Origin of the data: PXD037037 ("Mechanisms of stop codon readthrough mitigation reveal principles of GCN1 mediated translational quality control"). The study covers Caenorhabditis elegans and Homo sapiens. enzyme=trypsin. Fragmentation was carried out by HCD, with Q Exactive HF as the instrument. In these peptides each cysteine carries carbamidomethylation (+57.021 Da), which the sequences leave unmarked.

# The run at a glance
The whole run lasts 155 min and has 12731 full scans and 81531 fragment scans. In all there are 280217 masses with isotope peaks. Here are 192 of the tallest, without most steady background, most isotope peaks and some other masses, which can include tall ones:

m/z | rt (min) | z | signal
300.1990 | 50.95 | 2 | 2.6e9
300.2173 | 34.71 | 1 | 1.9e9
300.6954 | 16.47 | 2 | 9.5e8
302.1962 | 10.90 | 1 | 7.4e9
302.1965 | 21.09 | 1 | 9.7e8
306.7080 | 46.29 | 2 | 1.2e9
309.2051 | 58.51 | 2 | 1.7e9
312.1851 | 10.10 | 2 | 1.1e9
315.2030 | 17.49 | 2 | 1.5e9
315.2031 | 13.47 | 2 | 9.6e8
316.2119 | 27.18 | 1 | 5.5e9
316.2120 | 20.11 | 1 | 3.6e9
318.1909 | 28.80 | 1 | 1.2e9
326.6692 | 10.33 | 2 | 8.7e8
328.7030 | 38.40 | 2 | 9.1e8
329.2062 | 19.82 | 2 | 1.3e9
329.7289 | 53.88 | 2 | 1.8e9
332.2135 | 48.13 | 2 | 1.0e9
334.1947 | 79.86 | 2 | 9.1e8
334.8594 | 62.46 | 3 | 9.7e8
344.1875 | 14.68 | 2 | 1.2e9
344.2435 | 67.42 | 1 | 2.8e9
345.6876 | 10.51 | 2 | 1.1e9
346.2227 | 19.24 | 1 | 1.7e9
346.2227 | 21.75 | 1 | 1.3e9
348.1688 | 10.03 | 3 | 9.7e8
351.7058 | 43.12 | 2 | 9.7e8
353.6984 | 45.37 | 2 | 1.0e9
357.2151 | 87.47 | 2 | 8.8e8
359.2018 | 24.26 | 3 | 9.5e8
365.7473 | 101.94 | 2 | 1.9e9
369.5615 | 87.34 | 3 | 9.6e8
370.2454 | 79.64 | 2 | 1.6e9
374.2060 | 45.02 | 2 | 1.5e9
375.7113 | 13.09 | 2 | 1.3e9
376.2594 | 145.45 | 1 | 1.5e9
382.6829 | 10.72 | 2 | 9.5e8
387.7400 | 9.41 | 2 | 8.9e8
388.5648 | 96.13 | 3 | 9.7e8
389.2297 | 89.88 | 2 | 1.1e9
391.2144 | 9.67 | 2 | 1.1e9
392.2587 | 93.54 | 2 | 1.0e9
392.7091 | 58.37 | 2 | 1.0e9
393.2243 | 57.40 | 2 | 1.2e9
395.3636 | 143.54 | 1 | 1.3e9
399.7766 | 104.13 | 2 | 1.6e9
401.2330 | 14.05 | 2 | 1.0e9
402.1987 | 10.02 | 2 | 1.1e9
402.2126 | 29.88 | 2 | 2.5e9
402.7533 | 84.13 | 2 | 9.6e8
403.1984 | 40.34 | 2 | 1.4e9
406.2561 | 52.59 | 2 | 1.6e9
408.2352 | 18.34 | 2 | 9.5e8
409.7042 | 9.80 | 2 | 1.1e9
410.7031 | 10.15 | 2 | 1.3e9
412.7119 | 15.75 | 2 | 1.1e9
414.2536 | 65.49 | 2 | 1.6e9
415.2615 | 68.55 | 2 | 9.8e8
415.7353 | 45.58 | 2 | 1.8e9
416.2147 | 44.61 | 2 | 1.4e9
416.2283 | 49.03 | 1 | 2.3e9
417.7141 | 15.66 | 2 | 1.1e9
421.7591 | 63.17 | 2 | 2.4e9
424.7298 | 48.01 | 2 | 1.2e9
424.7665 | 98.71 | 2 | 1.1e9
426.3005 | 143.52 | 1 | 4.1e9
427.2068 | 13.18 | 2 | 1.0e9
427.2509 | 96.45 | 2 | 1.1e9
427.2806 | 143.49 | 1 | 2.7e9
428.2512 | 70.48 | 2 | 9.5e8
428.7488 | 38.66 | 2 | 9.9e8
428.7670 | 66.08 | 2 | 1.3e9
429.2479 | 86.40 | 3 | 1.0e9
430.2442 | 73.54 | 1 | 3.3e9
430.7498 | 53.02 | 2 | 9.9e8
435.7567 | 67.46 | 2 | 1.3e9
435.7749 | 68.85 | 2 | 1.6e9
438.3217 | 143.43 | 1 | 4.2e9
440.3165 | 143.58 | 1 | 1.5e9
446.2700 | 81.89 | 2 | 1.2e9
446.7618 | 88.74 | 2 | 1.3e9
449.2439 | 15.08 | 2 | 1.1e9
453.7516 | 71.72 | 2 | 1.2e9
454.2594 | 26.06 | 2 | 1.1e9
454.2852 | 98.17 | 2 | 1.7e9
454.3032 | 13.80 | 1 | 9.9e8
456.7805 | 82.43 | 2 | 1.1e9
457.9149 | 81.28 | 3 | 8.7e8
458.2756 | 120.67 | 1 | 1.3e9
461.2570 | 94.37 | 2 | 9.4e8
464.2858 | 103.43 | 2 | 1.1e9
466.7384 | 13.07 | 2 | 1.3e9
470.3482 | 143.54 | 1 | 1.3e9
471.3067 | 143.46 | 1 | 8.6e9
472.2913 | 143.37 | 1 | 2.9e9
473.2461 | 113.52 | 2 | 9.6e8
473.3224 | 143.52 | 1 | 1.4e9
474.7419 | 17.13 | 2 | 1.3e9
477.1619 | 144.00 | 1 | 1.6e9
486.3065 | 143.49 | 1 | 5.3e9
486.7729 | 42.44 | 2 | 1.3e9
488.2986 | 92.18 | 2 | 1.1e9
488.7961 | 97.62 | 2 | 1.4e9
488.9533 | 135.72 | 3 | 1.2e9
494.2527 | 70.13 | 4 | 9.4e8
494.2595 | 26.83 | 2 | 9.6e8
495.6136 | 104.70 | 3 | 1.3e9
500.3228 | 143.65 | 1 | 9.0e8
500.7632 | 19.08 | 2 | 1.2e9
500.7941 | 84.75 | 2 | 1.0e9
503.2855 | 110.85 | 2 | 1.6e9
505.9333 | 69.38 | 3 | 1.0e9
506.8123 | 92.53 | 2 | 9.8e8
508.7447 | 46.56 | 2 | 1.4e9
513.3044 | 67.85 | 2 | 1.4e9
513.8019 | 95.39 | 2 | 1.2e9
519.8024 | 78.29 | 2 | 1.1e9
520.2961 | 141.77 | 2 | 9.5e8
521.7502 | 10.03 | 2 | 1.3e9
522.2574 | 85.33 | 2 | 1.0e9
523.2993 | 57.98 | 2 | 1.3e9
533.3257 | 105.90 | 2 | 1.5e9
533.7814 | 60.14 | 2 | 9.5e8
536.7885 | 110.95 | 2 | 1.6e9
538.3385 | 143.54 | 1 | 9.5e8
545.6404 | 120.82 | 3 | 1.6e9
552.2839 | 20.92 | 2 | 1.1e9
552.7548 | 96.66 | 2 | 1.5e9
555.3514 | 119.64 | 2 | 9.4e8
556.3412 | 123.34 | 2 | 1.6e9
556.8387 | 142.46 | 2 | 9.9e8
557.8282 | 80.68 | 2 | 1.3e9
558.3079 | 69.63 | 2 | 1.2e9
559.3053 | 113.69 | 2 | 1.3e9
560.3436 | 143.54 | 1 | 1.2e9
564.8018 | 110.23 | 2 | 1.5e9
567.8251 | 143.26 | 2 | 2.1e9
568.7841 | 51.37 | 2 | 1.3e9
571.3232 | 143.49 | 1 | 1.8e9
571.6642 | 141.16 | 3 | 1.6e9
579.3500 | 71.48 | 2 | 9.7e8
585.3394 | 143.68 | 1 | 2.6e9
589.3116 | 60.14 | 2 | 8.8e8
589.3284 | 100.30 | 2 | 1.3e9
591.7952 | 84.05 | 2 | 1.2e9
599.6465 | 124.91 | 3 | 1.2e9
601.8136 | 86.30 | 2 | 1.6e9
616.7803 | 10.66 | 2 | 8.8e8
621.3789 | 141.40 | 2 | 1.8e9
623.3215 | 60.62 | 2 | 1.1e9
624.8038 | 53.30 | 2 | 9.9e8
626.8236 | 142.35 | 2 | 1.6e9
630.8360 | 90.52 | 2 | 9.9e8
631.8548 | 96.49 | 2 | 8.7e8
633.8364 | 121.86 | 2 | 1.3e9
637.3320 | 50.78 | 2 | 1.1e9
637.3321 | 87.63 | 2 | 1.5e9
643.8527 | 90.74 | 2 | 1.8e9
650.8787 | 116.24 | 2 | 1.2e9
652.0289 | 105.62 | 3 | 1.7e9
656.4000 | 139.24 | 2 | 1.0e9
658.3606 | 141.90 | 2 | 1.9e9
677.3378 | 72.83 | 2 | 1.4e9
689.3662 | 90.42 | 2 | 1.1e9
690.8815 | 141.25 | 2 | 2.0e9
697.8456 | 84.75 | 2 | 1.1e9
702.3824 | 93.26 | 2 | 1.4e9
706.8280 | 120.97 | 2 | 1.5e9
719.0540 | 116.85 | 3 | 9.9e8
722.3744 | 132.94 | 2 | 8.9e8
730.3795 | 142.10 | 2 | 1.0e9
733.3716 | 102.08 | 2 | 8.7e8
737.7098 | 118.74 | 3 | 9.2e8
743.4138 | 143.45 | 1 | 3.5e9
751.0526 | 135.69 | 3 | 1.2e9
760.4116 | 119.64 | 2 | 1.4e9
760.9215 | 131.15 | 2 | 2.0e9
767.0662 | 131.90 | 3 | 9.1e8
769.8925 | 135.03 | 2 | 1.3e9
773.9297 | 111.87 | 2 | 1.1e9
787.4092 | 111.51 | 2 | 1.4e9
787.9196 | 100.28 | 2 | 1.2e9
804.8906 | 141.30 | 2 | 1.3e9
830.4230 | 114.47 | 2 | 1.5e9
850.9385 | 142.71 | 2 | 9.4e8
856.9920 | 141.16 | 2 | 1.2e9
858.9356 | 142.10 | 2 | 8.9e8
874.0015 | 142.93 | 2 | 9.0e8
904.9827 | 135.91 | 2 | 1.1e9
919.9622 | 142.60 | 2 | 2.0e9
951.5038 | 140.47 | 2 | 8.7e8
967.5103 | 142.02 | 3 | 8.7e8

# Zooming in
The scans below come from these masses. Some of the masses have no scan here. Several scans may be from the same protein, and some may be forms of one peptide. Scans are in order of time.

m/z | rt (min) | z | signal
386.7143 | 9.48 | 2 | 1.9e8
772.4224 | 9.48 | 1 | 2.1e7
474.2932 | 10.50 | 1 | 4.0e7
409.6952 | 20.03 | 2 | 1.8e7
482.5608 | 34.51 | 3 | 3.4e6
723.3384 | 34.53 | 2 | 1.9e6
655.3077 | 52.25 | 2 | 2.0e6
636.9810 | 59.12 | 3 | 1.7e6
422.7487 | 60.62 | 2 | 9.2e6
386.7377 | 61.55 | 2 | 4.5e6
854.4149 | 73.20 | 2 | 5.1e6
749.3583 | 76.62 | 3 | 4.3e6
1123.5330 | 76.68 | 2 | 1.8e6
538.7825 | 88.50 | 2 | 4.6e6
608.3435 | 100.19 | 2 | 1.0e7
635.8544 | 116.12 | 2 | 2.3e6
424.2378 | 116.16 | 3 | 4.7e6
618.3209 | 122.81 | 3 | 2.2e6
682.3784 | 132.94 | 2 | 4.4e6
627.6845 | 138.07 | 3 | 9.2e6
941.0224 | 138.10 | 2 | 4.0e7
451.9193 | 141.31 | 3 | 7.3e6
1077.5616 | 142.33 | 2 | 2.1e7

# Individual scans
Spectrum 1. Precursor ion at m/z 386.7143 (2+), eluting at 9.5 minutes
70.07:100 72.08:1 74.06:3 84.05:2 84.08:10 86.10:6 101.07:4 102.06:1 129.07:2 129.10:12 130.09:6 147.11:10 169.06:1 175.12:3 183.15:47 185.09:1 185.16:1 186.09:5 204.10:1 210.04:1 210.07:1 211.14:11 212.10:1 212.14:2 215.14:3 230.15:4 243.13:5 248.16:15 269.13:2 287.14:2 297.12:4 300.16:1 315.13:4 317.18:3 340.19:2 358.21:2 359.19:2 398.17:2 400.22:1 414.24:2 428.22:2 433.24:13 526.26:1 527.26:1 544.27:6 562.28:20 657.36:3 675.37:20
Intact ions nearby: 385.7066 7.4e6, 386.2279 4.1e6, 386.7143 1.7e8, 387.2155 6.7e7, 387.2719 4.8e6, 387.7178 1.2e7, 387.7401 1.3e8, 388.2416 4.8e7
Peptide call: PLEGQTK (confident, 98%)
Source protein: Succinate dehydrogenase [ubiquinone] flavoprotein subunit, mitochondrial (sdha-1, Q09508)
Marked peaks: 147.11 = y1 | 248.16 = y2 | 433.24 = y4 | 562.28 = y5 | 675.37 = y6 | 211.14 = b2 | 340.19 = b3 | 129.10 = y1-H2O | 130.09 = y1-NH3 | 230.15 = y2-H2O | 358.21 = y3-H2O | 359.19 = y3-NH3 | 544.27 = y5-H2O | 657.36 = y6-H2O | 183.15 = a2 | 186.09 = int GQ | 215.14 = int LE-CO | 243.13 = int LE | 269.13 = int GQT-H2O | 287.14 = int GQT | 297.12 = int EGQ-H2O | 300.16 = int LEG | 315.13 = int EGQ | 428.22 = int LEGQ | 70.07 = Imm-P | 74.06 = Imm-T | 84.05 = Imm-E-H2O | 84.08 = Imm-K-NH3 | 86.10 = Imm-L/I | 101.07 = Imm-Q | 102.06 = Imm-E

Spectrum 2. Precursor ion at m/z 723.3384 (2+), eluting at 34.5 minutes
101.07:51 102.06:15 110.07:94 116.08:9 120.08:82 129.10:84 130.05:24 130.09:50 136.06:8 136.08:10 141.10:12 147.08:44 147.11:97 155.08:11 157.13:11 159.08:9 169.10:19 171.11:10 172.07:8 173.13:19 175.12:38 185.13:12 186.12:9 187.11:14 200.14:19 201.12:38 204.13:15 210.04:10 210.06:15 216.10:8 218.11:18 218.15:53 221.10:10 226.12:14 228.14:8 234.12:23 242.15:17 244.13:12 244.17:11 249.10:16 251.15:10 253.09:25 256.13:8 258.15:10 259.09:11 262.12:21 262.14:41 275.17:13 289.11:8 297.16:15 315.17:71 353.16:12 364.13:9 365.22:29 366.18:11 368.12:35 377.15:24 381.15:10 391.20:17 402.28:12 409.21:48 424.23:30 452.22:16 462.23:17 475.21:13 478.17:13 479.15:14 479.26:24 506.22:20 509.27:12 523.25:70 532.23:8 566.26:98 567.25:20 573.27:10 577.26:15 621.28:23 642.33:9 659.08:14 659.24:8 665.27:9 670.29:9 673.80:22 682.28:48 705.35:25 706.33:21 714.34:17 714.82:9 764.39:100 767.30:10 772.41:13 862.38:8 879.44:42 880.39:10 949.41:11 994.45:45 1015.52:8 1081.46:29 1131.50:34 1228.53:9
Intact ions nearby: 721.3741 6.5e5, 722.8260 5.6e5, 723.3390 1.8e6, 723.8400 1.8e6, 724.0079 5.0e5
Peptide call: VSQHDDPTSNFAK (confident, 99%)
Source protein: Acetyl-CoA carboxylase (pod-2, H2L0M0)
Marked peaks: 147.11 = y1 | 218.15 = y2 | 365.22 = y3 | 479.26 = y4 | 764.39 = y7 | 994.45 = y9 | 1131.50 = y10 | 566.26 = y10(2+) | 673.80 = y12(2+) | 187.11 = b2 | 315.17 = b3 | 452.22 = b4 | 567.25 = b5 | 682.28 = b6 | 1081.46 = b10 | 1228.53 = b11 | 129.10 = y1-H2O | 130.09 = y1-NH3 | 200.14 = y2-H2O | 201.12 = y2-NH3 | 462.23 = y4-NH3 | 621.28 = y11-H2O(2+) | 169.10 = b2-H2O | 297.16 = b3-H2O | 532.23 = b10-H2O(2+) | 424.23 = a4 | 714.34 = precursor-H2O(2+) | 714.82 = precursor-NH3(2+) | 216.10 = int SQ | 253.09 = int HD | 353.16 = int SQH | 368.12 = int HDD | 101.07 = Imm-Q | 110.07 = Imm-H | 120.08 = Imm-F

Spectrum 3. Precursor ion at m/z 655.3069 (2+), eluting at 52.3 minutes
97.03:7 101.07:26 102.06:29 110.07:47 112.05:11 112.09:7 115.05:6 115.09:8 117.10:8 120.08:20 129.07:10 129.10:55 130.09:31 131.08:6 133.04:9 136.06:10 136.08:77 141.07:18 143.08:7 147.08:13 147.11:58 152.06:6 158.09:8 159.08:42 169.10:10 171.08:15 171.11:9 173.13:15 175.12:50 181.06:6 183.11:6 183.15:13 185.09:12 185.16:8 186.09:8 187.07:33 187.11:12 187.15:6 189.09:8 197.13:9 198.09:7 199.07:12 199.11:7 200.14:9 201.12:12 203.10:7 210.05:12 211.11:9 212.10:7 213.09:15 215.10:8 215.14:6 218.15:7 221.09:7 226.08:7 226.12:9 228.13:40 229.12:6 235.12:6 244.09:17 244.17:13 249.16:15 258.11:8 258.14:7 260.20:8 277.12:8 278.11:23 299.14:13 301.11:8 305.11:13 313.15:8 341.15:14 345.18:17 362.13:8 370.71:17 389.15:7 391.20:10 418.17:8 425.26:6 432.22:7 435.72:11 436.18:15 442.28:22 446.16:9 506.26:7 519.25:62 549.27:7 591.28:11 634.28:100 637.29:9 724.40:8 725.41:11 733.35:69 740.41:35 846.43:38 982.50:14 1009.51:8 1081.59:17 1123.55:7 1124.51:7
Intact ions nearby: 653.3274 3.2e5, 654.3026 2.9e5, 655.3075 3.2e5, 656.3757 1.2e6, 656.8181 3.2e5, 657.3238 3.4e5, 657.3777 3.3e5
Peptide call: GEGGYLVN(+0.98)SAGER (confident, 99%)
Source protein: Succinate dehydrogenase [ubiquinone] flavoprotein subunit, mitochondrial (sdha-1, Q09508)
Marked peaks: 175.12 = y1 | 432.22 = y4 | 519.25 = y5 | 634.28 = y6 | 733.35 = y7 | 846.43 = y8 | 187.07 = b2 | 244.09 = b3 | 301.11 = b4 | 158.09 = y1-NH3 | 226.08 = b3-H2O | 446.16 = b5-H2O | 159.08 = a2 | 258.11 = int AGE | 278.11 = int GGY | 391.20 = int GGYL | 102.06 = Imm-E | 112.09 = Imm-R-NH3 | 136.08 = Imm-Y

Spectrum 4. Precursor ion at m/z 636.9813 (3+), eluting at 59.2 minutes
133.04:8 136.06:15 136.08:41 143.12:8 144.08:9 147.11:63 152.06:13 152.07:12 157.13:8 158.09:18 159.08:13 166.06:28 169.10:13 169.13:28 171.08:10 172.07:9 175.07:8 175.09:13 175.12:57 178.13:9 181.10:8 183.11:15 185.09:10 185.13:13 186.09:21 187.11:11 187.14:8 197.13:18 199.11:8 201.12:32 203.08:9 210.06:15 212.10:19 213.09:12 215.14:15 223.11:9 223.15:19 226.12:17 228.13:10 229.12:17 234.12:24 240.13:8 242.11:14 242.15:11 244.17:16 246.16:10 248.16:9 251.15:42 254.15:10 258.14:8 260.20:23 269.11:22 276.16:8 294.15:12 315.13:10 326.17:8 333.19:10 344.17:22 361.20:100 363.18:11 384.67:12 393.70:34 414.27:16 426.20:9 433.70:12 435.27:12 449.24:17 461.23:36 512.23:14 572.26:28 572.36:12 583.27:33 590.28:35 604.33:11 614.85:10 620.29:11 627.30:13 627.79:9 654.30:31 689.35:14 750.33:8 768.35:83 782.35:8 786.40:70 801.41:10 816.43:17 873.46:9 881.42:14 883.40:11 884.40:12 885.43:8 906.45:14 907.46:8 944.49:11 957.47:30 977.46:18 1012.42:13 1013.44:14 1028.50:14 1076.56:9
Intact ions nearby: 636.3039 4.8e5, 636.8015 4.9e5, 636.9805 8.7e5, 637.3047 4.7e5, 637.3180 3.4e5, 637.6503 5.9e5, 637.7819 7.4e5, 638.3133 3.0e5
Peptide call: MHTAAAANLAGNPVEGQEK (confident, 99%)
Source protein: Leucine-rich repeat-containing protein egg-6 (egg-6, P90920)
Marked peaks: 147.11 = y1 | 276.16 = y2 | 461.23 = y4 | 590.28 = y5 | 689.35 = y6 | 786.40 = y7 | 393.70 = y7(2+) | 957.47 = y9 | 1028.50 = y10 | 269.11 = b2 | 512.23 = b5 | 583.27 = b6 | 654.30 = b7 | 768.35 = b8 | 384.67 = b8(2+) | 258.14 = y2-H2O | 572.26 = y5-H2O | 750.33 = b8-H2O | 242.15 = int LAG | 315.13 = int EGQ | 326.17 = int PVE

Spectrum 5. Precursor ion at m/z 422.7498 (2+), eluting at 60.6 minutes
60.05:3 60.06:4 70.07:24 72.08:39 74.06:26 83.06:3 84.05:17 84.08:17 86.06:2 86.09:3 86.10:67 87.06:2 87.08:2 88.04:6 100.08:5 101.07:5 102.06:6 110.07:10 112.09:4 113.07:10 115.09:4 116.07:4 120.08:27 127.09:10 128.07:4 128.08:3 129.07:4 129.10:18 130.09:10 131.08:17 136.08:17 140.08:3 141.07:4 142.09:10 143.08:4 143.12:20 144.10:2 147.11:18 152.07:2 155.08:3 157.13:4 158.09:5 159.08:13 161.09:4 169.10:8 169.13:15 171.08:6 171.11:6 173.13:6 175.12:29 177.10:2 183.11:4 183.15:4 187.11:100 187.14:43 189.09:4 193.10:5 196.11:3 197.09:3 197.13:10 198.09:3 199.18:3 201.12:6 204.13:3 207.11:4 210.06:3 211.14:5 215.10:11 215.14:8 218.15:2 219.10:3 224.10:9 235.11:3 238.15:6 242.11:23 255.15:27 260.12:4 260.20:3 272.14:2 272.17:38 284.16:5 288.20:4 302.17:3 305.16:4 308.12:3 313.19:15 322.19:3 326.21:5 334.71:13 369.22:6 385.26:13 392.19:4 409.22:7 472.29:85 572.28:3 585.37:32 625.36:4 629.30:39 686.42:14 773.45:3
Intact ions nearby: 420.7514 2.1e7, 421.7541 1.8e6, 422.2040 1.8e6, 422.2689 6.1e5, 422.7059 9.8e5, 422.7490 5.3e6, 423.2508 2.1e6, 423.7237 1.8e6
Peptide call: ASTLSIPR (confident, 99%)
Source protein: Major facilitator superfamily (MFS) profile domain-containing protein (mct-4, H2L0E5)
Marked peaks: 175.12 = y1 | 272.17 = y2 | 385.26 = y3 | 472.29 = y4 | 585.37 = y5 | 686.42 = y6 | 773.45 = y7 | 159.08 = b2 | 260.12 = b3 | 158.09 = y1-NH3 | 255.15 = y2-NH3 | 334.71 = y6-H2O(2+) | 141.07 = b2-H2O | 242.11 = b3-H2O | 131.08 = a2 | 60.05 = Imm-S | 70.07 = Imm-P | 74.06 = Imm-T | 86.10 = Imm-L/I | 112.09 = Imm-R-NH3

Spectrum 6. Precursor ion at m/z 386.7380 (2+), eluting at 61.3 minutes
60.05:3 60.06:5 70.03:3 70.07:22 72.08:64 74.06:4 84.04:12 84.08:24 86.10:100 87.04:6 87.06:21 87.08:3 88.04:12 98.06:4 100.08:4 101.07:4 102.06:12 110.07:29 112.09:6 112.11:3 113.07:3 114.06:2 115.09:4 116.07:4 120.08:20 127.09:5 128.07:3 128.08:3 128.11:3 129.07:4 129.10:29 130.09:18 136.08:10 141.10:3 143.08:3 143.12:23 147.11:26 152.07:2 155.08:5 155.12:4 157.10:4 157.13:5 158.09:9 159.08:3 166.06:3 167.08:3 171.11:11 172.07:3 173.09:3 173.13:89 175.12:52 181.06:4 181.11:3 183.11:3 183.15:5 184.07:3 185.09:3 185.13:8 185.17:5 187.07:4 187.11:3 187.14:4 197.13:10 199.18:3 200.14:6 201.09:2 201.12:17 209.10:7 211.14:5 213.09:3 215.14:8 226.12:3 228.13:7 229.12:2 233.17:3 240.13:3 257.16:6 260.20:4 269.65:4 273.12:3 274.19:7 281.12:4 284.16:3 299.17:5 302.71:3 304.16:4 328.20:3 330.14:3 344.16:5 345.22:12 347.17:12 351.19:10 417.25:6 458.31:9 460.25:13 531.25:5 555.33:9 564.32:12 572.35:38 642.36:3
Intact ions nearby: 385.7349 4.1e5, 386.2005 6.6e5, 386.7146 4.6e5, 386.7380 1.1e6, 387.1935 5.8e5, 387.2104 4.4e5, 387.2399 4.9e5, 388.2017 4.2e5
Peptide call: SLNLAVR (fairly confident, 95%)
Source protein: Probable isocitrate dehydrogenase [NAD] subunit alpha, mitochondrial (idha-1, Q93714)
Marked peaks: 175.12 = y1 | 274.19 = y2 | 345.22 = y3 | 458.31 = y4 | 572.35 = y5 | 201.12 = b2 | 158.09 = y1-NH3 | 257.16 = y2-NH3 | 328.20 = y3-NH3 | 555.33 = y5-NH3 | 183.11 = b2-H2O | 60.05 = a1 | 173.13 = a2 | 143.12 = int AV-CO | 157.13 = int LA-CO | 171.11 = int AV | 185.13 = int LA | 200.14 = int LN-CO | 228.13 = int LN | 299.17 = int NLA | 72.08 = Imm-V | 86.10 = Imm-L/I | 87.06 = Imm-N | 112.09 = Imm-R-NH3

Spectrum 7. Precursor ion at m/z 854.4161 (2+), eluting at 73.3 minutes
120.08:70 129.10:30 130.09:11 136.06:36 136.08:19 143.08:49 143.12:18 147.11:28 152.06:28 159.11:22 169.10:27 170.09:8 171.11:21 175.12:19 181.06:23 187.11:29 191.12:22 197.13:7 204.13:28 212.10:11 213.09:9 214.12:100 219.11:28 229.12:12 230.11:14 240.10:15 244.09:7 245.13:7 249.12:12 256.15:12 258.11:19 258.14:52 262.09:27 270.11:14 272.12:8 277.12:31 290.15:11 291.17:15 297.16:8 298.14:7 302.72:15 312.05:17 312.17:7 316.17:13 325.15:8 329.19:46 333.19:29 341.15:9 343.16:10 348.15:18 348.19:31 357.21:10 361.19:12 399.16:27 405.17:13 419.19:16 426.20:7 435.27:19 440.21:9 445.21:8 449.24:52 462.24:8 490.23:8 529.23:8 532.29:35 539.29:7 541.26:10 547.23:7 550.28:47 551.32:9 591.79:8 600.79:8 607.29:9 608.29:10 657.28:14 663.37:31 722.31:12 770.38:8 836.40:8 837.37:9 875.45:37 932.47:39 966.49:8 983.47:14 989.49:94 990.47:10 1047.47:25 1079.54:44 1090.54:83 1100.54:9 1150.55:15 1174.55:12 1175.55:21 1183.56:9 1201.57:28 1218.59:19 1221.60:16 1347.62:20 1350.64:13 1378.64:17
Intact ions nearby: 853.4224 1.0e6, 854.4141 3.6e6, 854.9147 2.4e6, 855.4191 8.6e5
Peptide call: AAAFEQTGGPDLTTGSGK (confident, 99%)
Source protein: Uncharacterized protein ZK632.9 (ZK632.9, P34654)
Marked peaks: 147.11 = y1 | 204.13 = y2 | 291.17 = y3 | 348.19 = y4 | 449.24 = y5 | 550.28 = y6 | 663.37 = y7 | 875.45 = y9 | 932.47 = y10 | 989.49 = y11 | 1090.54 = y12 | 1218.59 = y13 | 1347.62 = y14 | 143.08 = b2 | 214.12 = b3 | 361.19 = b4 | 490.23 = b5 | 129.10 = y1-H2O | 130.09 = y1-NH3 | 187.11 = y2-NH3 | 1201.57 = y13-NH3 | 600.79 = y13-H2O(2+) | 333.19 = a4 | 462.24 = a5 | 191.12 = int AF-CO | 212.10 = int GGP | 213.09 = int PD | 219.11 = int AF | 229.12 = int DL | 230.11 = int QT | 240.10 = int EQ-H2O | 249.12 = int FE-CO | 258.11 = int EQ | 270.11 = int GPD | 277.12 = int FE | 290.15 = int AAF | 120.08 = Imm-F

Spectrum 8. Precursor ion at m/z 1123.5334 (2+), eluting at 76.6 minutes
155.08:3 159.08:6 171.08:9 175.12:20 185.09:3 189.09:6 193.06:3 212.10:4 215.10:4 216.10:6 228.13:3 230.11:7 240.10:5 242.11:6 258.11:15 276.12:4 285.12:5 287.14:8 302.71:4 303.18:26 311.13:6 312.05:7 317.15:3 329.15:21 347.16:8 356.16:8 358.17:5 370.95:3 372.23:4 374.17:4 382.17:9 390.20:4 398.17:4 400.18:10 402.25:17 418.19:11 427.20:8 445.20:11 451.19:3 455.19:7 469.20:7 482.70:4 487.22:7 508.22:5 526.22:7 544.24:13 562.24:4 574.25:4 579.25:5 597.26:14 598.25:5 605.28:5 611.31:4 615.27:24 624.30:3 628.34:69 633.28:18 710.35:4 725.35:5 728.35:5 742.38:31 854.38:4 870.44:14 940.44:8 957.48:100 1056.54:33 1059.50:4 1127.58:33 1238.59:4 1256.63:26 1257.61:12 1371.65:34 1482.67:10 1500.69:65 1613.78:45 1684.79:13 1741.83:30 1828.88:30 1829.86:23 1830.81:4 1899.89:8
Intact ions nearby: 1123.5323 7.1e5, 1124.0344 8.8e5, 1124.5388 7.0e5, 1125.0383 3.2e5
Peptide call: STSAASGAIEDEAVSQNPEVQR (confident, 99%)
Source protein: Major facilitator superfamily (MFS) profile domain-containing protein (mct-4, H2L0E5)
Marked peaks: 175.12 = y1 | 303.18 = y2 | 402.25 = y3 | 628.34 = y5 | 742.38 = y6 | 870.44 = y7 | 957.48 = y8 | 1056.54 = y9 | 1127.58 = y10 | 1256.63 = y11 | 1371.65 = y12 | 1500.69 = y13 | 1613.78 = y14 | 1684.79 = y15 | 1741.83 = y16 | 1828.88 = y17 | 1899.89 = y18 | 189.09 = b2 | 276.12 = b3 | 347.16 = b4 | 418.19 = b5 | 562.24 = b7 | 633.28 = b8 | 611.31 = y5-NH3 | 725.35 = y6-NH3 | 940.44 = y8-NH3 | 1482.67 = y13-H2O | 171.08 = b2-H2O | 258.11 = b3-H2O | 329.15 = b4-H2O | 400.18 = b5-H2O | 487.22 = b6-H2O | 544.24 = b7-H2O | 615.27 = b8-H2O | 728.35 = b9-H2O | 390.20 = a5 | 605.28 = a8 | 159.08 = int SA | 212.10 = int NP | 216.10 = int SQ | 228.13 = int VQ | 230.11 = int SAA | 287.14 = int AASG | 317.15 = int SAAS | 427.20 = int SQNP | 469.20 = int QNPE

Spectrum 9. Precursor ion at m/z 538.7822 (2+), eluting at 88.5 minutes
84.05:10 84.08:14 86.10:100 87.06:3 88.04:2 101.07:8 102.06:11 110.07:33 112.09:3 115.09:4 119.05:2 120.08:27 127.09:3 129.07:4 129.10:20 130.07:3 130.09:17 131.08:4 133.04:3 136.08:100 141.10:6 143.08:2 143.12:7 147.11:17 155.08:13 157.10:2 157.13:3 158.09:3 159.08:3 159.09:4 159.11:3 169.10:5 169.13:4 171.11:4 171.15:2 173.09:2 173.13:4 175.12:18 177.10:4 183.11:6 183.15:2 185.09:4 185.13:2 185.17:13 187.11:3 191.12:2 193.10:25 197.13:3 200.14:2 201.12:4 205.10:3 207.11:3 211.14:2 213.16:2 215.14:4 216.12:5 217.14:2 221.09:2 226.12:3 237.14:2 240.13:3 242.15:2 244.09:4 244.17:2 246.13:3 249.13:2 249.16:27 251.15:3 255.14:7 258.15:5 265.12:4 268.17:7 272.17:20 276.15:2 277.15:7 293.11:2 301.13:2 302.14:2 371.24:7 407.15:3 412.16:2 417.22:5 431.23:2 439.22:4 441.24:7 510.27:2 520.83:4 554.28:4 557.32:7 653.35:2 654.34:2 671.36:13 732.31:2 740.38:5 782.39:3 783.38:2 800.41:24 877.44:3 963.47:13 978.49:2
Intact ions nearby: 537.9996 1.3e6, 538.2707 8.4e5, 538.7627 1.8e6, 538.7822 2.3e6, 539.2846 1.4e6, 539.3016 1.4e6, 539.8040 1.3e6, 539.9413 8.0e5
Peptide call: IYENWVPR (confident, 99%)
Source protein: UDP-glucose 6-dehydrogenase (sqv-4, Q19905)
Marked peaks: 175.12 = y1 | 272.17 = y2 | 371.24 = y3 | 557.32 = y4 | 671.36 = y5 | 800.41 = y6 | 963.47 = y7 | 277.15 = b2 | 158.09 = y1-NH3 | 255.14 = y2-NH3 | 654.34 = y5-NH3 | 782.39 = y6-H2O | 783.38 = y6-NH3 | 249.16 = a2 | 169.13 = int VP-CO | 197.13 = int VP | 244.09 = int EN | 265.12 = int YE-CO | 293.11 = int YE | 301.13 = int NW | 407.15 = int YEN | 84.05 = Imm-E-H2O | 86.10 = Imm-L/I | 87.06 = Imm-N | 102.06 = Imm-E | 112.09 = Imm-R-NH3 | 136.08 = Imm-Y | 159.09 = Imm-W
Looks chimeric with: VIPGLYAAGECAAHSVHGANR, 4+, precursor 538.27. Ions: 213.16 = b2 | 417.22 = y4 | 554.28 = y5 | 653.35 = y6 | 740.38 = y7 | 877.44 = y8

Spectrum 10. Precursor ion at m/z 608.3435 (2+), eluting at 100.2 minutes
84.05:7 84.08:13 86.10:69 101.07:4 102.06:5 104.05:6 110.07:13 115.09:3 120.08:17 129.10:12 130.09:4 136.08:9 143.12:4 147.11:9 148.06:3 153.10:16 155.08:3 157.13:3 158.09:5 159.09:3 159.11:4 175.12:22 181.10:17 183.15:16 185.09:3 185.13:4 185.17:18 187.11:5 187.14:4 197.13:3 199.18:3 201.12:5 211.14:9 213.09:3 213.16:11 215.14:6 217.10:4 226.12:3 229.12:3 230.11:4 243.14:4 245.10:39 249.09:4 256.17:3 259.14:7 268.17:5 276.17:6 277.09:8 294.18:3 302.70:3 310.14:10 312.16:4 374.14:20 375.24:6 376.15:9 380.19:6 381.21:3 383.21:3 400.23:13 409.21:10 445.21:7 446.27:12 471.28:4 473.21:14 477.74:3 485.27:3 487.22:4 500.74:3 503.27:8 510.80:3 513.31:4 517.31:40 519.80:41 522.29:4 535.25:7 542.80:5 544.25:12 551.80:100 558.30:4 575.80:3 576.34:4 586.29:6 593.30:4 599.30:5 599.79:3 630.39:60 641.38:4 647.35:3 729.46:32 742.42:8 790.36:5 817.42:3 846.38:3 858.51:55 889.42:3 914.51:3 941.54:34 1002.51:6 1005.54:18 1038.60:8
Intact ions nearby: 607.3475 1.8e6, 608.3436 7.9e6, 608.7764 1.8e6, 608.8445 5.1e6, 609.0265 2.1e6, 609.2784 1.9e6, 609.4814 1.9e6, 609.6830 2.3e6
Peptide call: IPM(+15.99)EVIAAVTR (confident, 99%)
Source protein: Leucine-rich repeat-containing protein egg-6 (egg-6, P90920)
Marked peaks: 175.12 = y1 | 276.17 = y2 | 375.24 = y3 | 446.27 = y4 | 517.31 = y5 | 630.39 = y6 | 729.46 = y7 | 858.51 = y8 | 1005.54 = y9 | 503.27 = y9(2+) | 551.80 = y10(2+) | 211.14 = b2 | 487.22 = b4 | 586.29 = b5 | 158.09 = y1-NH3 | 259.14 = y2-NH3 | 941.54 = y9-CH4SO | 471.28 = y9-CH4SO(2+) | 1038.60 = y10-CH4SO | 519.80 = y10-CH4SO(2+) | 542.80 = y10-H2O(2+) | 294.18 = b3-CH4SO | 522.29 = b5-CH4SO | 183.15 = a2 | 558.30 = a5 | 576.34 = precursor-CH4SO(2+) | 157.13 = int IA-CO | 185.13 = int IA | 185.17 = int VI-CO | 201.12 = int VT | 213.16 = int VI | 217.10 = int PM(+15.99)-CO | 229.12 = int EV | 245.10 = int PM(+15.99) | 249.09 = int M(+15.99)E-CO | 256.17 = int IAA | 277.09 = int M(+15.99)E | 374.14 = int PM(+15.99)E | 376.15 = int M(+15.99)EV | 473.21 = int PM(+15.99)EV | 84.05 = Imm-E-H2O | 86.10 = Imm-L/I | 102.06 = Imm-E | 104.05 = Imm-M

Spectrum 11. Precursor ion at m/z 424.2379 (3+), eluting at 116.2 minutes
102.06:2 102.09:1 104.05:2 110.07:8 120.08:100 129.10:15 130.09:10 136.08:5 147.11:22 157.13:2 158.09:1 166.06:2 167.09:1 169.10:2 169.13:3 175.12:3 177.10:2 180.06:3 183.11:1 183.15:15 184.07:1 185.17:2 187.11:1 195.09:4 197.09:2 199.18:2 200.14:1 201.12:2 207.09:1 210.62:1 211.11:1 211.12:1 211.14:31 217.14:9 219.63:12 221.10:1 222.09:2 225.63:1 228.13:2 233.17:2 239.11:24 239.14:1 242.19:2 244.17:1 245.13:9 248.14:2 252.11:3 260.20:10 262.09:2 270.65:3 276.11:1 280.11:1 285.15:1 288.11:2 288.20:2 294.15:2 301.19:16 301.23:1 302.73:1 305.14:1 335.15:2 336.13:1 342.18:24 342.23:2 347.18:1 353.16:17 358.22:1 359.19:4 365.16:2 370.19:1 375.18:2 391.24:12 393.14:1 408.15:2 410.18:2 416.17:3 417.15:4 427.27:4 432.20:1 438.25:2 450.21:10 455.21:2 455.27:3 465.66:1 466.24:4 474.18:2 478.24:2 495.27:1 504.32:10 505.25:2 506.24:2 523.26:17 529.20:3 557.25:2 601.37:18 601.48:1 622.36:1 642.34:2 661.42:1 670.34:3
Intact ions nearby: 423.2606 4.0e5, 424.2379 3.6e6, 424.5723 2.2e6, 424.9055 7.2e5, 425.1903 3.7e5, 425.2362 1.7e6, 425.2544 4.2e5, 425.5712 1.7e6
Peptide call: THNIGFPLMIK (confident, 99%)
Source protein: Acetyl-CoA carboxylase (pod-2, H2L0M0)
Marked peaks: 147.11 = y1 | 260.20 = y2 | 391.24 = y3 | 504.32 = y4 | 601.37 = y5 | 301.19 = y5(2+) | 239.11 = b2 | 353.16 = b3 | 466.24 = b4 | 523.26 = b5 | 670.34 = b6 | 129.10 = y1-H2O | 130.09 = y1-NH3 | 242.19 = y2-H2O | 221.10 = b2-H2O | 335.15 = b3-H2O | 336.13 = b3-NH3 | 505.25 = b5-H2O | 506.24 = b5-NH3 | 211.12 = a2 | 438.25 = a4 | 495.27 = a5 | 183.15 = int PL-CO | 200.14 = int NI-CO | 211.14 = int PL | 217.14 = int LM-CO | 228.13 = int NI | 245.13 = int LM | 252.11 = int HN | 285.15 = int NIG | 342.18 = int PLM | 358.22 = int LMI | 455.27 = int PLMI | 104.05 = Imm-M | 110.07 = Imm-H | 120.08 = Imm-F

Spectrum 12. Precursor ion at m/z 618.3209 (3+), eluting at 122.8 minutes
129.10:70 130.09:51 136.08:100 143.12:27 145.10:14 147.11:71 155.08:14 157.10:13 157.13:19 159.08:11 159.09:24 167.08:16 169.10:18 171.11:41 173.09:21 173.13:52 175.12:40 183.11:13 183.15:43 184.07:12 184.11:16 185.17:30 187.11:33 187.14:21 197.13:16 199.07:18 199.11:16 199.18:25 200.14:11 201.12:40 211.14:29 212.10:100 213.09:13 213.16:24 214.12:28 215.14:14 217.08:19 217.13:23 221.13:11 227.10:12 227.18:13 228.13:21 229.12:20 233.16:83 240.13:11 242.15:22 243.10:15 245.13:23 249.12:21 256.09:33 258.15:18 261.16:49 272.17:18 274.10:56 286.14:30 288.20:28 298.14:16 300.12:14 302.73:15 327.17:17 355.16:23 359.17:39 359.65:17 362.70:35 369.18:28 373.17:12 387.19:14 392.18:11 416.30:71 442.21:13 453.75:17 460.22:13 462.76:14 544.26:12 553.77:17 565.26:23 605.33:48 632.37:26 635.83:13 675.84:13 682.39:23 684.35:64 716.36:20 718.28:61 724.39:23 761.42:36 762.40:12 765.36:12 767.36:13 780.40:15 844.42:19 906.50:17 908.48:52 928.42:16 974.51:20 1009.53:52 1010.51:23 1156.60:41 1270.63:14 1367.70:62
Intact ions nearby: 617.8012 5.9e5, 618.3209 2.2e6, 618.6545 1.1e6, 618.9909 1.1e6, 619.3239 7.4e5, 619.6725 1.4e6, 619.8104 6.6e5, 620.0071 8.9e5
Peptide call: LGDTVPNFTFETDLRK (confident, 99%)
Source protein: Thioredoxin domain-containing protein (prdx-6, Q8MXT1)
Marked peaks: 147.11 = y1 | 416.30 = y3 | 761.42 = y6 | 908.48 = y7 | 1009.53 = y8 | 1156.60 = y9 | 1270.63 = y10 | 635.83 = y10(2+) | 1367.70 = y11 | 684.35 = y11(2+) | 171.11 = b2 | 286.14 = b3 | 387.19 = b4 | 844.42 = b8 | 129.10 = y1-H2O | 130.09 = y1-NH3 | 200.14 = y3-NH3(2+) | 675.84 = y11-NH3(2+) | 369.18 = b4-H2O | 143.12 = a2 | 258.15 = a3 | 256.09 = int GDT-H2O | 274.10 = int GDT | 359.17 = int PNF | 373.17 = int GDTV | 460.22 = int PNFT

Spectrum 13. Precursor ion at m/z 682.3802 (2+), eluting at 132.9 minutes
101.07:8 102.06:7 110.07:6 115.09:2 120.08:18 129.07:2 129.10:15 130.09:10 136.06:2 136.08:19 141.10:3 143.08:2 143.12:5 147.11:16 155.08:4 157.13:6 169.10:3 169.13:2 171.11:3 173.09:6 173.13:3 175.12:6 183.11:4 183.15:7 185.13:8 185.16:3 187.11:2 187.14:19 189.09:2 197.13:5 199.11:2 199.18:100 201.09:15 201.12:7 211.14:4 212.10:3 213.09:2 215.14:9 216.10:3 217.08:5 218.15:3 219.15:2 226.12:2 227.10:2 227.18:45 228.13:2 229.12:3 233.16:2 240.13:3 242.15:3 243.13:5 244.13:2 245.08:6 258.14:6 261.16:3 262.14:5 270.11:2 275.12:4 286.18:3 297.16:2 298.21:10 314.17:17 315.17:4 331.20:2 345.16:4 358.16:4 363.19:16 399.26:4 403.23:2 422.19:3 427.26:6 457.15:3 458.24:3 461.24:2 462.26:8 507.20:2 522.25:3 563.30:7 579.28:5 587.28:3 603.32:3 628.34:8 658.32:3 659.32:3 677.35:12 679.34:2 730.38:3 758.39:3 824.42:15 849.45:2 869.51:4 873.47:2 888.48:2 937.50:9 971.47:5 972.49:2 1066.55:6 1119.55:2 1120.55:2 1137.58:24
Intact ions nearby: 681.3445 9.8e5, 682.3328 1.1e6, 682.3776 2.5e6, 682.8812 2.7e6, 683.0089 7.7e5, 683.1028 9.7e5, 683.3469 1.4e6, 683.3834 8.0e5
Peptide call: IIAELFNTVTDK (confident, 99%)
Source protein: UDP-glucose 6-dehydrogenase (sqv-4, Q19905)
Marked peaks: 147.11 = y1 | 262.14 = y2 | 363.19 = y3 | 462.26 = y4 | 563.30 = y5 | 677.35 = y6 | 824.42 = y7 | 937.50 = y8 | 1066.55 = y9 | 1137.58 = y10 | 227.18 = b2 | 298.21 = b3 | 427.26 = b4 | 129.10 = y1-H2O | 130.09 = y1-NH3 | 244.13 = y2-H2O | 1120.55 = y10-NH3 | 199.18 = a2 | 399.26 = a4 | 157.13 = int IA-CO | 173.09 = int AE-CO | 173.13 = int TV-CO | 183.11 = int TV-H2O | 185.13 = int IA | 189.09 = int TD-CO | 201.09 = int AE | 201.12 = int TV | 215.14 = int EL-CO | 216.10 = int NT | 217.08 = int TD | 233.16 = int LF-CO | 243.13 = int EL | 261.16 = int LF | 297.16 = int NTV-H2O | 314.17 = int IAE | 315.17 = int NTV | 461.24 = int AELF | 102.06 = Imm-E | 120.08 = Imm-F

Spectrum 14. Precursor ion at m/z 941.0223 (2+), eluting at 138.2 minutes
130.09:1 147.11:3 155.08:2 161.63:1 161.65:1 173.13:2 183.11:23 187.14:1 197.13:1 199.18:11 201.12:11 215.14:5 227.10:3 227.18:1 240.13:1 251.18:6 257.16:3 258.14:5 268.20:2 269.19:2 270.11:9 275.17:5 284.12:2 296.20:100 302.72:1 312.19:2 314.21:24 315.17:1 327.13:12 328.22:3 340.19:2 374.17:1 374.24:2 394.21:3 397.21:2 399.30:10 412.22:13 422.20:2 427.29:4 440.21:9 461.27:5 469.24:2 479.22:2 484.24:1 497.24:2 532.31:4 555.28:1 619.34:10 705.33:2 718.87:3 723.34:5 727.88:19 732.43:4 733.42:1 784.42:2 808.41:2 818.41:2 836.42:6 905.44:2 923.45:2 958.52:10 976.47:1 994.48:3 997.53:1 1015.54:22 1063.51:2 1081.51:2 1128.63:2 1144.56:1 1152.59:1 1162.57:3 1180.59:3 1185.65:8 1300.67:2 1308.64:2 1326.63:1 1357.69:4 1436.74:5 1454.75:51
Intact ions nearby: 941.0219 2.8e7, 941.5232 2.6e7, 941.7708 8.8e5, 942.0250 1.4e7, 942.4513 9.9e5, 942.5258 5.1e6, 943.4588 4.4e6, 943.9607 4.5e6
Peptide call: VTLIPGDGIGPEISASVQK (confident, 99%)
Source protein: Probable isocitrate dehydrogenase [NAD] subunit alpha, mitochondrial (idha-1, Q93714)
Marked peaks: 147.11 = y1 | 275.17 = y2 | 374.24 = y3 | 461.27 = y4 | 532.31 = y5 | 619.34 = y6 | 732.43 = y7 | 958.52 = y9 | 1015.54 = y10 | 1128.63 = y11 | 1185.65 = y12 | 1300.67 = y13 | 1357.69 = y14 | 1454.75 = y15 | 727.88 = y15(2+) | 784.42 = y16(2+) | 201.12 = b2 | 314.21 = b3 | 427.29 = b4 | 130.09 = y1-NH3 | 257.16 = y2-H2O | 258.14 = y2-NH3 | 997.53 = y10-H2O | 1436.74 = y15-H2O | 718.87 = y15-H2O(2+) | 183.11 = b2-H2O | 296.20 = b3-H2O | 173.13 = a2 | 399.30 = a4 | 155.08 = int PG | 187.14 = int TL-CO | 197.13 = int TL-H2O | 199.18 = int LI-CO | 215.14 = int TL | 227.10 = int PE | 227.18 = int LI | 270.11 = int PGD | 284.12 = int GPE | 315.17 = int SVQ | 327.13 = int PGDG | 328.22 = int TLI | 340.19 = int PEI | 397.21 = int IGPE | 440.21 = int PGDGI | 497.24 = int PGDGIG

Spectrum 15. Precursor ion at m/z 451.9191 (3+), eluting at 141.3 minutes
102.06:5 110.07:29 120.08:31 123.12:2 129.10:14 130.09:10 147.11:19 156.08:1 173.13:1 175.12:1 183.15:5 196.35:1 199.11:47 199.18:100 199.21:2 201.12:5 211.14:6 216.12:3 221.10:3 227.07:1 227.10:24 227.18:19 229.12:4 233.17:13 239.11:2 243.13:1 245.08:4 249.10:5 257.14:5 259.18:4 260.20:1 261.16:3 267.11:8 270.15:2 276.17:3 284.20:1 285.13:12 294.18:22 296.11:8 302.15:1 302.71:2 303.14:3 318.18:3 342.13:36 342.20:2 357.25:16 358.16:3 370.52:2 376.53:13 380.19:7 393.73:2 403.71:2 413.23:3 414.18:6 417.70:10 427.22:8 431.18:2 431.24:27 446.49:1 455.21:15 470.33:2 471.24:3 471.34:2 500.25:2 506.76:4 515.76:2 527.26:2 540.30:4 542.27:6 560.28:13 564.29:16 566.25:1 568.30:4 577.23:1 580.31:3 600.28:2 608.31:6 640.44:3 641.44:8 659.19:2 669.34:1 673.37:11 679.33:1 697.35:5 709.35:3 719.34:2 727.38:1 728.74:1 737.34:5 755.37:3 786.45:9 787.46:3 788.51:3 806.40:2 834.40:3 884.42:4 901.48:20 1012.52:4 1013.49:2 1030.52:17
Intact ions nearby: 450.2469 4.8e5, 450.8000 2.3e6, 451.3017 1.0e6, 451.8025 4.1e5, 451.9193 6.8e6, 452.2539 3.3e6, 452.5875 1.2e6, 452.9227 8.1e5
Peptide call: LLPEDLLEHFK (confident, 99%)
Source protein: Leucine-rich repeat-containing protein egg-6 (egg-6, P90920)
Marked peaks: 147.11 = y1 | 294.18 = y2 | 431.24 = y3 | 216.12 = y3(2+) | 560.28 = y4 | 673.37 = y5 | 786.45 = y6 | 393.73 = y6(2+) | 901.48 = y7 | 1030.52 = y8 | 515.76 = y8(2+) | 564.29 = y9(2+) | 376.53 = y9(3+) | 227.18 = b2 | 568.30 = b5 | 129.10 = y1-H2O | 130.09 = y1-NH3 | 276.17 = y2-H2O | 413.23 = y3-H2O | 542.27 = y4-H2O | 1012.52 = y8-H2O | 1013.49 = y8-NH3 | 506.76 = y8-H2O(2+) | 199.18 = a2 | 540.30 = a5 | 183.15 = int LP-CO | 199.11 = int PE-CO | 201.12 = int DL-CO | 211.14 = int LP | 227.07 = int ED-H2O | 227.10 = int PE | 229.12 = int DL | 239.11 = int EH-CO | 243.13 = int LE | 245.08 = int ED | 249.10 = int EH-H2O | 257.14 = int HF-CO | 267.11 = int EH | 285.13 = int HF | 342.13 = int PED | 342.20 = int DLL | 358.16 = int EDL | 380.19 = int LEH | 414.18 = int EHF | 455.21 = int LPED | 471.24 = int EDLL | 527.26 = int LEHF | 102.06 = Imm-E | 110.07 = Imm-H | 120.08 = Imm-F

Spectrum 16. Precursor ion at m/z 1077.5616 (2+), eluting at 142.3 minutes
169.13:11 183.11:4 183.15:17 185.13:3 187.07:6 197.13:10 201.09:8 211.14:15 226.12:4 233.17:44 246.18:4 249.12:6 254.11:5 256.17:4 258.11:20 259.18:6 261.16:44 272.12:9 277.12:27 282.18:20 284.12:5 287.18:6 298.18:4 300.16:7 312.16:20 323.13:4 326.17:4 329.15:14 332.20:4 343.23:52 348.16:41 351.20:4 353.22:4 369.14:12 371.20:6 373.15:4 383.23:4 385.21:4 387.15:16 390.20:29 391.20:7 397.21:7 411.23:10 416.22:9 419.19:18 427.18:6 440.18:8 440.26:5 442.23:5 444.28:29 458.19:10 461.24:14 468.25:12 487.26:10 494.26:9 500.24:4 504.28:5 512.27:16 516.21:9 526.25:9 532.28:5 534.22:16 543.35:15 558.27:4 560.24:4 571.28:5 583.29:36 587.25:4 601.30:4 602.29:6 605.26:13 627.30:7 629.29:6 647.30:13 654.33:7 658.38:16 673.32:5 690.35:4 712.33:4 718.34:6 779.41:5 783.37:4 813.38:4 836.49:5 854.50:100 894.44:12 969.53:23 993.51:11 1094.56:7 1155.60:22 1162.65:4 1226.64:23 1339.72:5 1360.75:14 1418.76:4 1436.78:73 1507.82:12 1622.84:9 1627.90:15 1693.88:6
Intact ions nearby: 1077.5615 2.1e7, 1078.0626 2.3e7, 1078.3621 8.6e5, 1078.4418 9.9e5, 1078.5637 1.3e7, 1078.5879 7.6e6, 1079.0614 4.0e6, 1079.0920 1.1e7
Peptide call: IFEAADAPIAWDPVDVTPVK (confident, 99%)
Source protein: Probable isocitrate dehydrogenase [NAD] subunit alpha, mitochondrial (idha-1, Q93714)
Marked peaks: 246.18 = y2 | 343.23 = y3 | 444.28 = y4 | 543.35 = y5 | 658.38 = y6 | 854.50 = y8 | 969.53 = y9 | 1155.60 = y10 | 1226.64 = y11 | 1339.72 = y12 | 1436.78 = y13 | 1507.82 = y14 | 1622.84 = y15 | 1693.88 = y16 | 261.16 = b2 | 390.20 = b3 | 461.24 = b4 | 532.28 = b5 | 647.30 = b6 | 718.34 = b7 | 836.49 = y8-H2O | 629.29 = b6-H2O | 233.17 = a2 | 504.28 = a5 | 690.35 = a7 | 169.13 = int PV-CO | 183.15 = int PI-CO | 185.13 = int IA | 187.07 = int AD | 197.13 = int PV | 201.09 = int EA | 211.14 = int PI | 249.12 = int FE-CO | 254.11 = int EAA-H2O | 258.11 = int AAD | 272.12 = int EAA | 277.12 = int FE | 282.18 = int API | 284.12 = int DAP | 298.18 = int VTP | 312.16 = int DPV | 329.15 = int AADA | 348.16 = int FEA | 353.22 = int APIA | 373.15 = int AWD | 387.15 = int EAAD | 397.21 = int DAPI | 411.23 = int PVDV | 419.19 = int FEAA | 427.18 = int DPVD | 512.27 = int PVDVT | 583.29 = int PIAWD

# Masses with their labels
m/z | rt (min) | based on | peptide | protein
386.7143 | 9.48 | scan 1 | PLEGQTK | sdha-1
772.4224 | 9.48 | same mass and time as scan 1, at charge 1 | PLEGQTK | sdha-1
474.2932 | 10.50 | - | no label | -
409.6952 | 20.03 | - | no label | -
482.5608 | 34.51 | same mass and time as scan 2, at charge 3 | VSQHDDPTSNFAK | pod-2
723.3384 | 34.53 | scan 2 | VSQHDDPTSNFAK | pod-2
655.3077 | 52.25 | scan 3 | GEGGYLVN(+0.98)SAGER | sdha-1
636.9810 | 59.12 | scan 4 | MHTAAAANLAGNPVEGQEK | egg-6
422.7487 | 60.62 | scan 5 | ASTLSIPR | mct-4
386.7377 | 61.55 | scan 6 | SLNLAVR | idha-1
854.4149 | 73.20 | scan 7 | AAAFEQTGGPDLTTGSGK | ZK632.9
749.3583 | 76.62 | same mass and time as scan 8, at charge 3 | STSAASGAIEDEAVSQNPEVQR | mct-4
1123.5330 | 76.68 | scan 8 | STSAASGAIEDEAVSQNPEVQR | mct-4
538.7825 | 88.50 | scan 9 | IYENWVPR | sqv-4
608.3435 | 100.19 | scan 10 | IPM(+15.99)EVIAAVTR | egg-6
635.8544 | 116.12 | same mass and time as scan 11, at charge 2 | THNIGFPLMIK | pod-2
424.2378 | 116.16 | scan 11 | THNIGFPLMIK | pod-2
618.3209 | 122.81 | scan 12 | LGDTVPNFTFETDLRK | prdx-6
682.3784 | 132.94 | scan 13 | IIAELFNTVTDK | sqv-4
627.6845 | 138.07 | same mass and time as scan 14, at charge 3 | VTLIPGDGIGPEISASVQK | idha-1
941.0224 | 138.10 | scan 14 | VTLIPGDGIGPEISASVQK | idha-1
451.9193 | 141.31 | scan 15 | LLPEDLLEHFK | egg-6
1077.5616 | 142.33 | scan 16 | IFEAADAPIAWDPVDVTPVK | idha-1

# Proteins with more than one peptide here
- Scans 1 and 3: 2 peptides of Succinate dehydrogenase [ubiquinone] flavoprotein subunit, mitochondrial (sdha-1, Q09508). These scans cover residues 294-306 and 591-597 of its 646 residues.
- Scans 2 and 11: 2 peptides of Acetyl-CoA carboxylase (pod-2, H2L0M0). These scans cover residues 344-354 and 1283-1295 of its 2165 residues.
- Scans 4, 10 and 15: 3 peptides of Leucine-rich repeat-containing protein egg-6 (egg-6, P90920). These scans cover residues 660-678, 762-772 and 780-790 of its 961 residues.
- Scans 5 and 8: 2 peptides of Major facilitator superfamily (MFS) profile domain-containing protein (mct-4, H2L0E5). These scans cover residues 238-259 and 385-392 of its 677 residues.
- Scans 6, 14 and 16: 3 peptides of Probable isocitrate dehydrogenase [NAD] subunit alpha, mitochondrial (idha-1, Q93714). These scans cover residues 27-65 and 102-108 of its 358 residues.
- Scans 9 and 13: 2 peptides of UDP-glucose 6-dehydrogenase (sqv-4, Q19905). These scans cover residues 205-212 and 325-336 of its 481 residues.